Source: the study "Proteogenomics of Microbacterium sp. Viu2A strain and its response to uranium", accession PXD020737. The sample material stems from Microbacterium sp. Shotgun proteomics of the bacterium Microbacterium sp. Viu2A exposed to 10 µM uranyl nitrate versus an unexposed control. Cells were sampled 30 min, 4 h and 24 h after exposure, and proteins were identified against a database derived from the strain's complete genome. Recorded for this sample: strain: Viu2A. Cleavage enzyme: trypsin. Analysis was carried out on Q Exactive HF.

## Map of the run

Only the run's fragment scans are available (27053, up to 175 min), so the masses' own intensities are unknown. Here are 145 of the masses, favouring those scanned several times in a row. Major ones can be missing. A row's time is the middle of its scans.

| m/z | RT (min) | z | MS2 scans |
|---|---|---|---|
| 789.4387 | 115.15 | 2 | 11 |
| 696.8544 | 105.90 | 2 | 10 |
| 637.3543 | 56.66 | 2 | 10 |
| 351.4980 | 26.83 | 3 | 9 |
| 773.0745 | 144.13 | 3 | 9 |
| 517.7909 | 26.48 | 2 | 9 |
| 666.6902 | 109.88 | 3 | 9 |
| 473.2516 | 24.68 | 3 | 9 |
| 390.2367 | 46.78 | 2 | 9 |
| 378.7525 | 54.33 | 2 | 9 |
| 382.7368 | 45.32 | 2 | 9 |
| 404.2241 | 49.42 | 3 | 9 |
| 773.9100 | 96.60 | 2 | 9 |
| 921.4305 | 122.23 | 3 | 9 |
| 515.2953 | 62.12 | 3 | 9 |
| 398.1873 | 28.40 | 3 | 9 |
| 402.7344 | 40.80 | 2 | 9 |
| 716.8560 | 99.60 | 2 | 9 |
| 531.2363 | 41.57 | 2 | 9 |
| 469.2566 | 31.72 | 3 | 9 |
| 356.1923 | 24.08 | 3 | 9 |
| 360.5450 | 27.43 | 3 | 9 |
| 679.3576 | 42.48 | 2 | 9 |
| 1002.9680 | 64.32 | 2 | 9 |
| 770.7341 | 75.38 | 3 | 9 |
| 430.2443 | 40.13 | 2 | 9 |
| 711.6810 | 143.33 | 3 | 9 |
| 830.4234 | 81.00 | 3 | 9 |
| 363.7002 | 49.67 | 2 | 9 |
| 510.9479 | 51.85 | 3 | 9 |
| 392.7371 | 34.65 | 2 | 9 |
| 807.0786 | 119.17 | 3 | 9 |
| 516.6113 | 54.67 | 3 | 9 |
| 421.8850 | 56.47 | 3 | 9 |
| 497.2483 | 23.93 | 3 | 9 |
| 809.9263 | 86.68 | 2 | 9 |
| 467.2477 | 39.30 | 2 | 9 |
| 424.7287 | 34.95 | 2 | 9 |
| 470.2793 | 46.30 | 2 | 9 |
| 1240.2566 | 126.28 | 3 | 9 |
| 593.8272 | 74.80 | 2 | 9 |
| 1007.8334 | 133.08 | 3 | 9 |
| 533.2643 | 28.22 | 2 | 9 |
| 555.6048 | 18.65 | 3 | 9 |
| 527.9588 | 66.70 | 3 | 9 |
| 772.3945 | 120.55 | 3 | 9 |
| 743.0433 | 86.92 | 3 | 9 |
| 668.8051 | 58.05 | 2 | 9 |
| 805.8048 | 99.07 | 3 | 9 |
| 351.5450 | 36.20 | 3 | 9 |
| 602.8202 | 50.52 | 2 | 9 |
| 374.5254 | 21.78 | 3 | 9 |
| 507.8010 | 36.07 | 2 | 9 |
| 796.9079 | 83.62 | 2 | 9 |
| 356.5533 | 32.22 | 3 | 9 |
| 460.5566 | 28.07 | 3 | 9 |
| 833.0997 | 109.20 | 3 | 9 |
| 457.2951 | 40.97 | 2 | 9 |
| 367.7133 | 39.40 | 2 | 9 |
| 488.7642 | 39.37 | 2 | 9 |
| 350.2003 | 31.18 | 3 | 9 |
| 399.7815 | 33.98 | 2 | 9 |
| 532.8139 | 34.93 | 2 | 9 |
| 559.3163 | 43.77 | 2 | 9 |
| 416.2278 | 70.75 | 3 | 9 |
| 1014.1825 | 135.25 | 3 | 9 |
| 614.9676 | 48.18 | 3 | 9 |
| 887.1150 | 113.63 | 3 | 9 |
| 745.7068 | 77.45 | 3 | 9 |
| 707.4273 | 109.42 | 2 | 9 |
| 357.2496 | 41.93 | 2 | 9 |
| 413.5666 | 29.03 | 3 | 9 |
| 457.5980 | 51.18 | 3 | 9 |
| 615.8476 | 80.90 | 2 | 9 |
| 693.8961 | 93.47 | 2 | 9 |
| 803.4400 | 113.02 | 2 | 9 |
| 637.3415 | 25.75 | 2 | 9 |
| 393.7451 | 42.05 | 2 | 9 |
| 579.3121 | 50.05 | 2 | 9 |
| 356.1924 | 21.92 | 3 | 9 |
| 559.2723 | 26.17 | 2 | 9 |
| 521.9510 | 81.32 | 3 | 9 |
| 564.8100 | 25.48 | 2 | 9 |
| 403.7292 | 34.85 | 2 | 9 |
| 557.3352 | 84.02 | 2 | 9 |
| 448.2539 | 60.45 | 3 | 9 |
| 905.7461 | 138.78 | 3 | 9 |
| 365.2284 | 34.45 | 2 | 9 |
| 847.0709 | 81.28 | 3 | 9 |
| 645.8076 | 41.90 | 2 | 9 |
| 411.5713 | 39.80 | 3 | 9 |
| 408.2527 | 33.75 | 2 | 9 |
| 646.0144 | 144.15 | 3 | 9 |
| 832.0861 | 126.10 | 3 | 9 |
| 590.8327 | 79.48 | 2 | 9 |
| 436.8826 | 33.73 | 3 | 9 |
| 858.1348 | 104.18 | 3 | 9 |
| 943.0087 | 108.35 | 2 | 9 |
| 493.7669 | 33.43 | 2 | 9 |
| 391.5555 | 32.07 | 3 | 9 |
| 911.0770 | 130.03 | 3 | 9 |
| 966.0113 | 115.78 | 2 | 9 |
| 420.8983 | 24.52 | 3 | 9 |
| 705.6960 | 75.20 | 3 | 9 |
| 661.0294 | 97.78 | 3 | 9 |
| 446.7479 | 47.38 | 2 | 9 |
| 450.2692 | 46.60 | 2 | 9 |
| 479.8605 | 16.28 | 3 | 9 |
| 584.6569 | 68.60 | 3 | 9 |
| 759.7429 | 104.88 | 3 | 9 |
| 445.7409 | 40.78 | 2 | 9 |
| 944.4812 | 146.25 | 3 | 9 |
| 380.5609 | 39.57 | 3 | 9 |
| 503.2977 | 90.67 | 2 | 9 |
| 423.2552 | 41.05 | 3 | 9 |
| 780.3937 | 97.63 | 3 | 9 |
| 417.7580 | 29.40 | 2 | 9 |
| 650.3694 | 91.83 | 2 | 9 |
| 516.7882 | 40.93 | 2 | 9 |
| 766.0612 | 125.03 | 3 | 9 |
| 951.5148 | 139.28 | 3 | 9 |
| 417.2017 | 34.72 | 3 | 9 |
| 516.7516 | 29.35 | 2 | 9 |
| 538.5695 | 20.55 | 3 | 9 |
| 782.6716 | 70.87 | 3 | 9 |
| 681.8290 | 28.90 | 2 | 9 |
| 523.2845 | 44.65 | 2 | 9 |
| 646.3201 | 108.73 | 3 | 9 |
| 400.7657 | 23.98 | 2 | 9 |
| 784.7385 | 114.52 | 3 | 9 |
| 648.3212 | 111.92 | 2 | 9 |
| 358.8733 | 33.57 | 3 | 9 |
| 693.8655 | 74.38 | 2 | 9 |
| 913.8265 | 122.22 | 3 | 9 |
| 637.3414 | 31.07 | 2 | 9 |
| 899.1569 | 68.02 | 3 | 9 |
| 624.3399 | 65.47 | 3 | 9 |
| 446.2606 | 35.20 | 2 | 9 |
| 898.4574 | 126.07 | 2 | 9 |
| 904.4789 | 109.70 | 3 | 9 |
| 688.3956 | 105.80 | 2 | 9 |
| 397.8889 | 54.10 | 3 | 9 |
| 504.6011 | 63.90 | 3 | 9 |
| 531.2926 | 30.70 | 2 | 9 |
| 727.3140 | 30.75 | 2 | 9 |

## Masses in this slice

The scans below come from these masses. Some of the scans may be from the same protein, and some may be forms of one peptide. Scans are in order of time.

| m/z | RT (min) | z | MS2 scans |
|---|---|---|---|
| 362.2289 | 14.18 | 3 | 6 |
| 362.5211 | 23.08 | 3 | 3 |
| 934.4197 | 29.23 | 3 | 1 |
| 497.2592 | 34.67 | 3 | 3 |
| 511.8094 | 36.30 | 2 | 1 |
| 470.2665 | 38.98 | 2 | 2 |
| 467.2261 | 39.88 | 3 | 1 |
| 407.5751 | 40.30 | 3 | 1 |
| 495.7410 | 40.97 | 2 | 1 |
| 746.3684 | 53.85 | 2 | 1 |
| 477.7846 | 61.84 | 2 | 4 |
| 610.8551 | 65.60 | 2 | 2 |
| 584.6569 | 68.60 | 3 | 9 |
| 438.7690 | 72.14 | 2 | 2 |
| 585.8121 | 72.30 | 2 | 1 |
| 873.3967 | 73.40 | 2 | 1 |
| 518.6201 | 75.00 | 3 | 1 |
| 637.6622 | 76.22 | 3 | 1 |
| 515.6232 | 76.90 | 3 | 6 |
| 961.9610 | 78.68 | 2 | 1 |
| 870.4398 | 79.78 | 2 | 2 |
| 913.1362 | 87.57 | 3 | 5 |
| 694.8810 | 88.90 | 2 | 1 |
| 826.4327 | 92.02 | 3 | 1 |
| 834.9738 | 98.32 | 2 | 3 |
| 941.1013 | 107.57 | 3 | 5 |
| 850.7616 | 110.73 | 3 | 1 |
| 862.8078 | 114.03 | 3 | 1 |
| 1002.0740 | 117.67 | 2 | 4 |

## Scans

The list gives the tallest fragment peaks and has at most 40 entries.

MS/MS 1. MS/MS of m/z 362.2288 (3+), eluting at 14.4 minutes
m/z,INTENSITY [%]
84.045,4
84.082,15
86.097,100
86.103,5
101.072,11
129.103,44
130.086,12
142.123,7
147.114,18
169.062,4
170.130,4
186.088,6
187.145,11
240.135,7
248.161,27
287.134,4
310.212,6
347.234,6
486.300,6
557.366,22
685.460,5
Explained peaks: 84.045 (Imm-Q-NH3); 84.082 (Imm-K-NH3); 86.097 (Imm-L/I); 101.072 (Imm-Q); 129.103 (y1-H2O); 130.086 (y1-NH3); 147.114 (y1); 186.088 (int(GQ)); 187.145 (a2); 248.161 (y2); 287.134 (int(TGQ)); 310.212 (int(PIV)); 347.234 (y3); 486.300 (y9^2+); 557.366 (y5); 685.460 (y6)
Top hit: ITGQKPIVTK, 0.99
Protein: 50S ribosomal protein L5 (rplE, A0ACD4B3S2, Microbacterium maritypicum)

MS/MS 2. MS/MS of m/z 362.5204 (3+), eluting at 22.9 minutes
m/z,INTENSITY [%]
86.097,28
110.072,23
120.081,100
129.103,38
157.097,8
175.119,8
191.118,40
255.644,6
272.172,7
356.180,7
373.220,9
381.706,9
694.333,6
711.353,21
Explained peaks: 110.072 (Imm-H); 120.081 (Imm-F); 129.103 (int(GV-CO)); 157.097 (int(GV)); 175.119 (y1); 191.118 (a2); 255.644 (y4^2+); 272.172 (y2); 356.180 (y6^2+); 373.220 (y3); 694.333 (y6-NH3); 711.353 (y6)
Top hit: AFGVSNHTPR, 0.99
Protein: Aldo/keto reductase (MLI01_06410, A0A4Y4B2A8, Microbacterium maritypicum)

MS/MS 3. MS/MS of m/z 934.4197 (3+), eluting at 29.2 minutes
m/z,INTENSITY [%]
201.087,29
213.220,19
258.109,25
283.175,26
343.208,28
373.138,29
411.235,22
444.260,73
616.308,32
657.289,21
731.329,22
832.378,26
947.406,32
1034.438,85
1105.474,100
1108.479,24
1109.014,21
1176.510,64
Explained peaks: 201.087 (b2); 258.109 (b3); 283.175 (int(PGK)); 343.208 (y3); 373.138 (b4); 411.235 (int(PGKGA)); 444.260 (y4); 616.308 (y6); 657.289 (b8); 731.329 (y7); 832.378 (y8); 947.406 (y9); 1034.438 (y10); 1105.474 (y11); 1176.510 (y12)
Top hit: AEGDAAAAPGKGAPTSDGTAASDTDGDTPAR, 0.90
Protein: Uncharacterized protein (F6W70_05170, A0A4Y4B831, Microbacterium maritypicum)

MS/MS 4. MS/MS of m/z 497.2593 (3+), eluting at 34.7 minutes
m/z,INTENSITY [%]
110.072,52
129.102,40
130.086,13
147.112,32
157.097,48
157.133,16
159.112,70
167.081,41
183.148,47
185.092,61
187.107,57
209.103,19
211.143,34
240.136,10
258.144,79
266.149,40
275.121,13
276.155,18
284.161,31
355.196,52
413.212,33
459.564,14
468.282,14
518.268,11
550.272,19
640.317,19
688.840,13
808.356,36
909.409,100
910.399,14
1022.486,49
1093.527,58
Explained peaks: 110.072 (Imm-H); 129.102 (y1-H2O); 130.086 (y1-NH3); 147.112 (y1); 157.097 (int(PS-CO)); 159.112 (int(SV-CO)); 167.081 (int(PS-H2O)); 183.148 (a2); 185.092 (int(PS)); 187.107 (int(SV)); 211.143 (b2); 258.144 (y2-H2O); 266.149 (int(PSV-H2O)); 276.155 (y2); 284.161 (int(PSV)); 355.196 (int(PSVA)); 413.212 (y3); 459.564 (y12^3+); 468.282 (b5); 550.272 (y4); 640.317 (y11^2+); 688.840 (y12^2+); 808.356 (y6); 909.409 (y7); 1022.486 (y8); 1093.527 (y9)
Top hit: LPSVALTEEHHEK, 0.99
Protein: Putative carbon starvation protein (MLI01_15980, A0A4Y4BA33, Microbacterium maritypicum)

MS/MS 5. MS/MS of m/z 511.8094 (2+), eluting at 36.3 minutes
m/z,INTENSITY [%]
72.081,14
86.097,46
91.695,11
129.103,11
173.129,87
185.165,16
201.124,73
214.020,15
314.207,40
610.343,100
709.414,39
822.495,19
Explained peaks: 72.081 (Imm-V); 86.097 (Imm-L/I); 173.129 (a2); 201.124 (b2); 314.207 (b3); 610.343 (y6); 709.414 (y7); 822.495 (y8)
Top hit: SILVVAHAGR, 0.90
Protein: NAD kinase (NMQ05_06775, A0ACD4B9Y3, Microbacterium maritypicum)

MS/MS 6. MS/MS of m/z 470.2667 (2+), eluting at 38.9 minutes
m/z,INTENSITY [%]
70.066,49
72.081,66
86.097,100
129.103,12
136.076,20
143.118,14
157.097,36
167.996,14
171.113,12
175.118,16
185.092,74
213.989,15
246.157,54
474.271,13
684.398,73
Explained peaks: 70.066 (Imm-P); 86.097 (Imm-L/I); 157.097 (a2); 175.118 (y1); 185.092 (b2); 246.157 (y2); 474.271 (y4); 684.398 (y6)
Top hit: SPAPIIDAR, 0.99
Protein: Exodeoxyribonuclease 7 large subunit (xseA, A0A4Y4B819, Microbacterium maritypicum)

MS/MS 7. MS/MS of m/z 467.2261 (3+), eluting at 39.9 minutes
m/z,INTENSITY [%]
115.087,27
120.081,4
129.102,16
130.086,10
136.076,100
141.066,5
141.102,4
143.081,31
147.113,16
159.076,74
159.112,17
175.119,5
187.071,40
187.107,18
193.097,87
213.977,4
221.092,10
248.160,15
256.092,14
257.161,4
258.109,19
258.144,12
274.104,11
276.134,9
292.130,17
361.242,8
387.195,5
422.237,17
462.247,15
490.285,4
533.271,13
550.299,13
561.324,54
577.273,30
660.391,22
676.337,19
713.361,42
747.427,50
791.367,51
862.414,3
Explained peaks: nothing assigned
Top hit: no peptide assigned
Several fragments fit a peptide of similar m/z: DASVAELTK (2+), giving 147.113 (y1); 187.071 (b2); 248.160 (y2); 274.104 (b3); 361.242 (y3); 490.285 (y4); 561.324 (y5); 660.391 (y6); 747.427 (y7)

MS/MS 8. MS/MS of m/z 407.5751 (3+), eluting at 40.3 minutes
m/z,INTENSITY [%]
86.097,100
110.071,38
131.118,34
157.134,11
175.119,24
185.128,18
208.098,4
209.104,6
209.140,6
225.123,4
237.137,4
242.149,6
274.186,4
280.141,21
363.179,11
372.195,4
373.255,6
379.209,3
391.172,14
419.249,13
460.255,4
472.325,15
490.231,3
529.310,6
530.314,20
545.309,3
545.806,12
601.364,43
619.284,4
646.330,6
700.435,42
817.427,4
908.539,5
Explained peaks: 86.097 (Imm-L/I); 110.071 (Imm-H); 175.119 (y1); 209.104 (int(AH)); 225.123 (b2-NH3); 242.149 (b2); 274.186 (y2); 280.141 (int(AAH)); 373.255 (y3); 379.209 (int(AAHV)); 419.249 (y7^2+); 472.325 (y4); 545.309 (y10-H2O^2+); 545.806 (y10-NH3^2+); 601.364 (y5); 700.435 (y6)
Top hit: LQAAHVEVVVR, 0.99
Protein: Bifunctional protein GlmU (glmU, A0AAD3ZY69, Microbacterium maritypicum)

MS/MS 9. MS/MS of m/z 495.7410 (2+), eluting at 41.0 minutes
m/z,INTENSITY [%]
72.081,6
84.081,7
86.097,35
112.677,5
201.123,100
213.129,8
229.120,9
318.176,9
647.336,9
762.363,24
Explained peaks: 84.081 (Imm-K-NH3); 86.097 (Imm-L/I); 201.123 (a2); 229.120 (b2); 318.176 (y3); 647.336 (y6); 762.363 (y7)
Top hit: DLDTDLNGK, 0.90
Protein: Hypoxanthine phosphoribosyltransferase (hpt, A0ACD4B724, Microbacterium maritypicum)

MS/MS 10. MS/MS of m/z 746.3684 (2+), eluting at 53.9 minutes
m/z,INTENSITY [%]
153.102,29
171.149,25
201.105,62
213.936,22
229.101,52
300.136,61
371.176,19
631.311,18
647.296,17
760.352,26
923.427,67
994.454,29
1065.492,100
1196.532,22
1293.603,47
Explained peaks: 171.149 (a2); 201.105 (int(PM-CO)); 229.101 (int(PM)); 300.136 (int(PMA)); 371.176 (int(PMAA)); 631.311 (y5); 647.296 (y11^2+); 760.352 (y6); 923.427 (y7); 994.454 (y8); 1065.492 (y9); 1196.532 (y10); 1293.603 (y11)
Top hit: VVPMAAYEAEQQR, 0.99
Protein: Membrane protein insertase YidC (yidC, A0AAD3ZX60, Microbacterium maritypicum)

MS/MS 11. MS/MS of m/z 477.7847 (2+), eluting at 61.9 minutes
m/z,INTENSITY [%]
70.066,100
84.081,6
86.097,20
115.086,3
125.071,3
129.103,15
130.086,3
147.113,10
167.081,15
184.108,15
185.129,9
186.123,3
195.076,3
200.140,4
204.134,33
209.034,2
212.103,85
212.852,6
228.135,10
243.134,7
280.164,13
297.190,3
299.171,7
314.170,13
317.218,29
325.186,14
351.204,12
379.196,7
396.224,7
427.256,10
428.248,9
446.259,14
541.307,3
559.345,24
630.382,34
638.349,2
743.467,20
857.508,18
Explained peaks: 70.066 (Imm-P); 84.081 (Imm-K-NH3); 86.097 (Imm-L/I); 129.103 (y1-H2O); 130.086 (y1-NH3); 147.113 (y1); 184.108 (a2); 185.129 (int(IA)); 186.123 (y2-H2O); 195.076 (b2-NH3); 200.140 (int(NI-CO)); 204.134 (y2); 212.103 (b2); 228.135 (int(NI)); 243.134 (int(LE)); 297.190 (a3); 299.171 (int(NIA)); 314.170 (int(ALE)); 317.218 (y3); 325.186 (b3); 379.196 (b4-NH3); 396.224 (b4); 427.256 (int(IALE)); 428.248 (y4-H2O); 446.259 (y4); 559.345 (y5); 630.382 (y6); 638.349 (b6); 743.467 (y7); 857.508 (y8)
Top hit: PNIALELGK, 0.99
Protein: Aerobic-type carbon monoxide dehydrogenase, large subunit CoxL/CutL homologs (DC432_06210, A0A2T7WPG5, Microbacterium testaceum)

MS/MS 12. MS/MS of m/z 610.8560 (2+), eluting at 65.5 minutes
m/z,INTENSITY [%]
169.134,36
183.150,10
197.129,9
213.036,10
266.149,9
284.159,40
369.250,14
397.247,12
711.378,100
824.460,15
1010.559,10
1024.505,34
Explained peaks: 183.150 (a2); 266.149 (int(PSV-H2O)); 284.159 (int(PSV)); 369.250 (a4); 397.247 (b4); 711.378 (y7); 824.460 (y8); 1010.559 (y10)
Top hit: IPSVLPTPPSGR, 0.90
Protein: Phenylalanine--tRNA ligase beta subunit (pheT, A0AAD3X3G0, Microbacterium maritypicum)

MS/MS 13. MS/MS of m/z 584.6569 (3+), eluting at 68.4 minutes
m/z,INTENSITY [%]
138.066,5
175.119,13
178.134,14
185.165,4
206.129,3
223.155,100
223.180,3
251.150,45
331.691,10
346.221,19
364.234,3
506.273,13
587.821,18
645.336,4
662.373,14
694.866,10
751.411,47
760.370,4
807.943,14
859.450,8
Explained peaks: 175.119 (y1); 223.155 (a2); 251.150 (b2); 331.691 (y5^2+); 346.221 (b3-H2O); 364.234 (b3); 506.273 (y4); 587.821 (y10^2+); 645.336 (y11^2+); 662.373 (y5); 694.866 (y12^2+); 751.411 (y13^2+); 760.370 (y6-NH3); 859.450 (y7-NH3)
Top hit: HILVDGQLVDRPSFR, 0.99
Protein: 30S ribosomal protein S4 (rpsD, A0ACD4BAF8, Microbacterium maritypicum)

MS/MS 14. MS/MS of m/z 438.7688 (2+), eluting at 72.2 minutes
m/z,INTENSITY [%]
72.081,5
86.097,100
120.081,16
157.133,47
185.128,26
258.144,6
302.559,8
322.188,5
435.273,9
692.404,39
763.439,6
Explained peaks: 86.097 (Imm-L/I); 120.081 (Imm-F); 157.133 (a2); 185.128 (b2); 258.144 (int(SGL)); 322.188 (y2); 435.273 (y3); 692.404 (y6); 763.439 (y7)
Top hit: LASGLLFR, 0.99
Protein: Tyrosine-protein phosphatase (F6W70_02780, A0AAD3ZYV8, Microbacterium maritypicum)

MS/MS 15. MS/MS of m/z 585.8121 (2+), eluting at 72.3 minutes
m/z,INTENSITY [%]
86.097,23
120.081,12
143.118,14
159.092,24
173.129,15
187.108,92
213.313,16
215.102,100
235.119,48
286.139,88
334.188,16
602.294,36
Explained peaks: 86.097 (Imm-L/I); 187.108 (a2); 215.102 (b2); 235.119 (int(PH)); 286.139 (b3); 334.188 (int(PHV)); 602.294 (y5)
Top hit: DVAVLAPHVYS, 0.90
Protein: Hypoxanthine phosphoribosyltransferase (hpt, A0ACD4B724, Microbacterium maritypicum)

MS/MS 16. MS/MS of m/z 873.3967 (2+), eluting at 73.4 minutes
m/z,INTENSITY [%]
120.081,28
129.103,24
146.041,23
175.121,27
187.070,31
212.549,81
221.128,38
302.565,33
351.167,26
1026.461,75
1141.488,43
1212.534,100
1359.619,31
Explained peaks: 120.081 (Imm-F); 129.103 (y1-H2O); 187.070 (b2); 1026.461 (y10); 1141.488 (y11); 1212.534 (y12); 1359.619 (y13)
Top hit: EGVTFADGSTFGSEDVK, 0.90
Protein: ABC transporter substrate-binding protein (NMQ05_16545, A0ACD4B5D9, Microbacterium maritypicum)

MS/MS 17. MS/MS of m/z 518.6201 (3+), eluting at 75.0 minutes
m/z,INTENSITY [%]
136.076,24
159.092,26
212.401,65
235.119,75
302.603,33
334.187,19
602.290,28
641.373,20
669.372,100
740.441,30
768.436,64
Explained peaks: 136.076 (Imm-Y); 235.119 (int(PH)); 334.187 (int(PHV)); 602.290 (y5); 641.373 (a6); 669.372 (b6); 740.441 (a7); 768.436 (b7)
Top hit: NLRDVAVLAPHVYS, 0.60 / anything else, 0.40
Protein: Hypoxanthine phosphoribosyltransferase (hpt, A0ACD4B724, Microbacterium maritypicum), if the peptide is right

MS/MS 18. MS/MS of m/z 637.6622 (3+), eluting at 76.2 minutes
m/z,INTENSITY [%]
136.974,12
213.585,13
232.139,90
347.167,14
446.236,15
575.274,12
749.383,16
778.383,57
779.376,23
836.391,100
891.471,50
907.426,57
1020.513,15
Explained peaks: 232.139 (y2); 347.167 (y3); 446.236 (y4); 575.274 (y5); 778.383 (b8); 779.376 (y7); 836.391 (y8); 891.471 (b9); 907.426 (y9); 1020.513 (y10)
Top hit: AAIGEHAQLLAGGFEVDGR, 0.99
Protein: a variant or close relative of Hydantoinase/oxoprolinase family protein (NMQ05_01575, A0ACD4B727, Microbacterium maritypicum)

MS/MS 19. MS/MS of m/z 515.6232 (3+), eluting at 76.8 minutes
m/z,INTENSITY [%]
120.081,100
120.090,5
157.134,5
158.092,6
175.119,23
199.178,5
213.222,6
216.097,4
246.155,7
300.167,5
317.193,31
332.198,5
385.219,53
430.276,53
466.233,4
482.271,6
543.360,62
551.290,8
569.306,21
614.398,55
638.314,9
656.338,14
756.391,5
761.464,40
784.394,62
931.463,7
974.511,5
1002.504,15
Explained peaks: 120.081 (Imm-F); 158.092 (y1-NH3); 175.119 (y1); 216.097 (int(SQ)); 246.155 (y2); 300.167 (y3-NH3); 317.193 (y3); 332.198 (int(FAL)); 385.219 (b3); 430.276 (y4); 466.233 (b8^2+); 482.271 (b4); 543.360 (y5); 551.290 (b5-H2O); 569.306 (b5); 614.398 (y6); 656.338 (b6); 761.464 (y7); 784.394 (b7); 931.463 (b8); 1002.504 (b9)
Top hit: RLDPSSQFALIAAR, 0.99
Protein: 3-oxoacyl-[acyl-carrier-protein] synthase 2 (F6W70_09200, A0A4Y4B8S5, Microbacterium maritypicum)

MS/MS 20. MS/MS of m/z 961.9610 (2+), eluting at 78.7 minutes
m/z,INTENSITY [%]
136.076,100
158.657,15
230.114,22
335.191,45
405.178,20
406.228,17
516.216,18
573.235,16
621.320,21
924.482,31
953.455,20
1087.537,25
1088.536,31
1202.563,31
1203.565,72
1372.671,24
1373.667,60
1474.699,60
Explained peaks: 136.076 (Imm-Y); 230.114 (b2); 335.191 (y3); 406.228 (y4); 621.320 (y6); 924.482 (y9); 1087.537 (y10); 1088.536 (y10 isotope); 1202.563 (y11); 1372.671 (y13)
Top hit: QTGYTGLDYGFVNTASTK, 0.90
Protein: Citrate synthase (gltA, A0A4Y4BAI9, Microbacterium maritypicum)

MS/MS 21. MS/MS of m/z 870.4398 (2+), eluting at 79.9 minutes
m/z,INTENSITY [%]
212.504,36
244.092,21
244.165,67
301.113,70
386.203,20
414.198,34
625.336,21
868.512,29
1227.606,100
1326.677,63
Explained peaks: 244.092 (b3); 244.165 (y2); 301.113 (b4); 386.203 (a5); 414.198 (b5); 868.512 (y8); 1227.606 (y11); 1326.677 (y12)
Top hit: DGAGLVDDEPVIVTDPK, 0.90
Protein: Putative carbon starvation protein (MLI01_15980, A0A4Y4BA33, Microbacterium maritypicum)

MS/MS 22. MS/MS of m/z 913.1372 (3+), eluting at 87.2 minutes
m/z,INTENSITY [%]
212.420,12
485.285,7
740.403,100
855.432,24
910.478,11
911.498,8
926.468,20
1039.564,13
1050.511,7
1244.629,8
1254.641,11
Explained peaks: 485.285 (y5); 740.403 (y8); 855.432 (y9); 910.478 (b9); 926.468 (y10); 1039.564 (y11); 1254.641 (y14)
Top hit: ELFAAAHAVSASSQLSGALADPSAPAAAR, 0.90
Protein: ATP synthase subunit delta (atpH, A0AAD3ZZS2, Microbacterium maritypicum)

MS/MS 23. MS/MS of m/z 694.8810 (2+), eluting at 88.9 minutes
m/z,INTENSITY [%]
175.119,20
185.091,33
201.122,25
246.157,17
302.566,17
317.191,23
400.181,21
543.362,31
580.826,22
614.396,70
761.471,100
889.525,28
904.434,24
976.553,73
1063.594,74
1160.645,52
Against scan 19, the neutral mass is about 156.10 Da lighter. Shared peaks include that scan's y1, y2, y3, y5, y6 and y7.
Explained peaks: 175.119 (y1); 185.091 (int(PS)); 201.122 (a2); 246.157 (y2); 317.191 (y3); 400.181 (int(PSSQ)); 543.362 (y5); 580.826 (y11^2+); 614.396 (y6); 761.471 (y7); 889.525 (y8); 976.553 (y9); 1063.594 (y10); 1160.645 (y11)
Top hit: LDPSSQFALIAAR, 0.99
Protein: 3-oxoacyl-[acyl-carrier-protein] synthase 2 (F6W70_09200, A0A4Y4B8S5, Microbacterium maritypicum)

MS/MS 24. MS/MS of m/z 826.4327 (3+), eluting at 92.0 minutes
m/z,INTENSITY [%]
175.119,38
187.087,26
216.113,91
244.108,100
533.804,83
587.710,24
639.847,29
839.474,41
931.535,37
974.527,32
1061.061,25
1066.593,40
Explained peaks: 175.119 (y1); 216.113 (a2); 244.108 (b2); 533.804 (y9^2+); 639.847 (y11^2+); 974.527 (y18^2+); 1066.593 (y9)
Top hit: GWNGDSAITVVVPDPERPELVAR, 0.60 / anything else, 0.40
Protein: Methionine aminopeptidase (map_1, A0A4Y4B157, Microbacterium maritypicum), if the peptide is right

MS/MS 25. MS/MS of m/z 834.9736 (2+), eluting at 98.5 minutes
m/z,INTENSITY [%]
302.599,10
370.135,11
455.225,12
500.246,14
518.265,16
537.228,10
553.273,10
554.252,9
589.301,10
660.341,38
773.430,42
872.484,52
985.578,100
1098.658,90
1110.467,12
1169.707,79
Explained peaks: 370.135 (b4-NH3); 500.246 (b5); 518.265 (y5); 553.273 (b6-H2O); 554.252 (b6-NH3); 589.301 (y6); 660.341 (y7); 773.430 (y8); 872.484 (y9); 985.578 (y10); 1098.658 (y11); 1169.707 (y12)
Top hit: TGNNLAIIVLAAGQGTR, 0.99
Protein: Bifunctional protein GlmU (glmU, A0AAD3ZY69, Microbacterium maritypicum)

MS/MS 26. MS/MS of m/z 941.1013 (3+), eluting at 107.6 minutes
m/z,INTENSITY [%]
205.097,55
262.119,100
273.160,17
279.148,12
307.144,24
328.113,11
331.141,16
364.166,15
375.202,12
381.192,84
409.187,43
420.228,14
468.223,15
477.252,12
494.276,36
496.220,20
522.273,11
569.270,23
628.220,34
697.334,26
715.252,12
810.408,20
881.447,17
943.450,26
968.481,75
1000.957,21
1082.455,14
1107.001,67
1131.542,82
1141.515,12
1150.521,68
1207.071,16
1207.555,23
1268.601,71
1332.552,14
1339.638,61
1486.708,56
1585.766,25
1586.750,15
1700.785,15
Explained peaks: 205.097 (b2); 262.119 (b3); 328.113 (int(PDD)); 381.192 (a4); 409.187 (b4); 494.276 (a5); 522.273 (b5); 569.270 (y5); 697.334 (y6); 810.408 (y7); 881.447 (y8); 943.450 (y18^2+); 968.481 (y9); 1000.957 (y19^2+); 1107.001 (y21^2+); 1131.542 (y10); 1141.515 (y22-H2O^2+); 1150.521 (y22^2+); 1207.071 (y23^2+); 1268.601 (y11); 1339.638 (y12); 1486.708 (y13); 1585.766 (y14); 1700.785 (y15)
Top hit: GFGFISPDDGGADVFAHYSAIQSSGYR, 0.99
Protein: Cold-shock protein (NMQ05_00255, A0ACD4B6E2, Microbacterium maritypicum)

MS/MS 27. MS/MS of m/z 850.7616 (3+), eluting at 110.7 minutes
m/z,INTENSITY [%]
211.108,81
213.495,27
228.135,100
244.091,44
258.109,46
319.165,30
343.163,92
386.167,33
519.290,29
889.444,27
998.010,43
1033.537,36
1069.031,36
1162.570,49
Explained peaks: 211.108 (b2-NH3); 228.135 (b2); 258.109 (int(DAA)); 343.163 (b3); 386.167 (int(QDAA)); 998.010 (y16^2+); 1033.537 (y17^2+); 1069.031 (y18^2+)
Top hit: VQDAAAGADIELTRPEWYELFR, 0.60 / anything else, 0.40
Protein: Aldo/keto reductase (MLI01_06410, A0A4Y4B2A8, Microbacterium maritypicum), if the peptide is right

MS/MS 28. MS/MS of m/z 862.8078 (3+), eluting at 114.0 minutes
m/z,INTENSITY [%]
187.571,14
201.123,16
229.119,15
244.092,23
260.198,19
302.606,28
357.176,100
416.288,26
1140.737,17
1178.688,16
Explained peaks: 201.123 (a2); 229.119 (b2); 244.092 (int(DQ)); 260.198 (y2); 357.176 (b3); 416.288 (y4); 1140.737 (y11)
Top hit: LDQLAAQVAEDYEGKDLVLVGVLK, 0.60 / anything else, 0.40
Protein: Hypoxanthine phosphoribosyltransferase (hpt, A0ACD4B724, Microbacterium maritypicum), if the peptide is right

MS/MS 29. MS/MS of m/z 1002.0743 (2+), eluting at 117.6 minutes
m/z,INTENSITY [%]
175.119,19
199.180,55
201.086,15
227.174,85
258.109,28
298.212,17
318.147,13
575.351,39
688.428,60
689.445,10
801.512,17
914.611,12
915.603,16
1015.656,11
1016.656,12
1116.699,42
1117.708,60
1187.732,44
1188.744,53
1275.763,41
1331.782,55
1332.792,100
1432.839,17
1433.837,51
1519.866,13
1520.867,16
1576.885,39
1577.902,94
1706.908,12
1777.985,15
Explained peaks: 175.119 (y1); 199.180 (a2); 201.086 (int(AE)); 227.174 (b2); 258.109 (int(AEG)); 298.212 (b3); 575.351 (y5); 688.428 (y6); 801.512 (y7); 914.611 (y8); 1015.656 (y9); 1016.656 (y9 isotope); 1116.699 (y10); 1187.732 (y11); 1188.744 (y11 isotope); 1331.782 (y13); 1432.839 (y14); 1519.866 (y15); 1520.867 (y15 isotope); 1576.885 (y16)
Top hit: LLAEGSTGSATTLIITSLVR, 0.99
Protein: ATP synthase subunit delta (atpH, A0AAD3ZZS2, Microbacterium maritypicum)

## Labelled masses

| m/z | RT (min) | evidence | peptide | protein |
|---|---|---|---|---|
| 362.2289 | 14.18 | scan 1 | ITGQKPIVTK | rplE |
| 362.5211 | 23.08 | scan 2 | AFGVSNHTPR | Aldo/keto reductase (A0A4Y4B2A8) |
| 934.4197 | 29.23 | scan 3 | AEGDAAAAPGKGAPTSDGTAASDTDGDTPAR | Uncharacterized protein (A0A4Y4B831) |
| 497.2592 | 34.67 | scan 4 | LPSVALTEEHHEK | Putative carbon starvation protein (A0A4Y4BA33) |
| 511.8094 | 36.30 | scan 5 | SILVVAHAGR | NAD kinase (A0ACD4B9Y3) |
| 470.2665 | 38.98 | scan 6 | SPAPIIDAR | xseA |
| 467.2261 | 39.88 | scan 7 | unknown | - |
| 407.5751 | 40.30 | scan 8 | LQAAHVEVVVR | glmU |
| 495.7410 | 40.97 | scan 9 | DLDTDLNGK | hpt |
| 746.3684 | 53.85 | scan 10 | VVPMAAYEAEQQR | yidC |
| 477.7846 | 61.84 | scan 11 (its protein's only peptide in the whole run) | PNIALELGK | Aerobic-type carbon monoxide dehydrogenase, large subunit CoxL/CutL homologs (A0A2T7WPG5) (rests on one peptide) |
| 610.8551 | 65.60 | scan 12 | IPSVLPTPPSGR | pheT |
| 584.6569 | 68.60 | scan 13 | HILVDGQLVDRPSFR | rpsD |
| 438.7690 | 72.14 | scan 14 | LASGLLFR | Tyrosine-protein phosphatase (A0AAD3ZYV8) |
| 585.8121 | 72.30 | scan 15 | DVAVLAPHVYS | hpt |
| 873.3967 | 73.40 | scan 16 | EGVTFADGSTFGSEDVK | ABC transporter substrate-binding protein (A0ACD4B5D9) |
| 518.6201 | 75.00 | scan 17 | NLRDVAVLAPHVYS (uncertain) | hpt, if the peptide is right |
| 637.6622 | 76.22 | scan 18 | AAIGEHAQLLAGGFEVDGR | a variant or close relative of Hydantoinase/oxoprolinase family protein (A0ACD4B727) |
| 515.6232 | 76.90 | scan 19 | RLDPSSQFALIAAR | 3-oxoacyl-[acyl-carrier-protein] synthase 2 (A0A4Y4B8S5) |
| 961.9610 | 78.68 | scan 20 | QTGYTGLDYGFVNTASTK | gltA |
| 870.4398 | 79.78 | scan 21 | DGAGLVDDEPVIVTDPK | Putative carbon starvation protein (A0A4Y4BA33) |
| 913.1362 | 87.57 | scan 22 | ELFAAAHAVSASSQLSGALADPSAPAAAR | atpH |
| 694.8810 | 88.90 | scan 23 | LDPSSQFALIAAR | 3-oxoacyl-[acyl-carrier-protein] synthase 2 (A0A4Y4B8S5) |
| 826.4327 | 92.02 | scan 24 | GWNGDSAITVVVPDPERPELVAR (uncertain) | Methionine aminopeptidase (A0A4Y4B157), if the peptide is right |
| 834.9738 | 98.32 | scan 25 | TGNNLAIIVLAAGQGTR | glmU |
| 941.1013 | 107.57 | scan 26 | GFGFISPDDGGADVFAHYSAIQSSGYR | Cold-shock protein (A0ACD4B6E2) |
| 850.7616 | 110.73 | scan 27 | VQDAAAGADIELTRPEWYELFR (uncertain) | Aldo/keto reductase (A0A4Y4B2A8), if the peptide is right |
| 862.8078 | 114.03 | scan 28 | LDQLAAQVAEDYEGKDLVLVGVLK (uncertain) | hpt, if the peptide is right |
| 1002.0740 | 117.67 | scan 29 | LLAEGSTGSATTLIITSLVR | atpH |

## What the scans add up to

- Scans 4 and 21: 2 peptides of Putative carbon starvation protein (MLI01_15980, A0A4Y4BA33, Microbacterium maritypicum). These scans cover residues 60-89 of its 811 residues.
- Scans 8 and 25: 2 peptides of Bifunctional protein GlmU (glmU, A0AAD3ZY69, Microbacterium maritypicum). These scans cover residues 2-18 and 46-56 of its 476 residues.
- Scans 9 and 15: 2 peptides of Hypoxanthine phosphoribosyltransferase (hpt, A0ACD4B724, Microbacterium maritypicum). These scans cover residues 89-97 and 173-183 of its 183 residues. Scans 17 and 28 may belong here too.
- Scans 19 and 23: 2 peptides of 3-oxoacyl-[acyl-carrier-protein] synthase 2 (F6W70_09200, A0A4Y4B8S5, Microbacterium maritypicum). These scans cover residues 70-83 of its 412 residues.
- Scans 22 and 29: 2 peptides of ATP synthase subunit delta (atpH, A0AAD3ZZS2, Microbacterium maritypicum). These scans cover residues 29-57 and 149-168 of its 263 residues.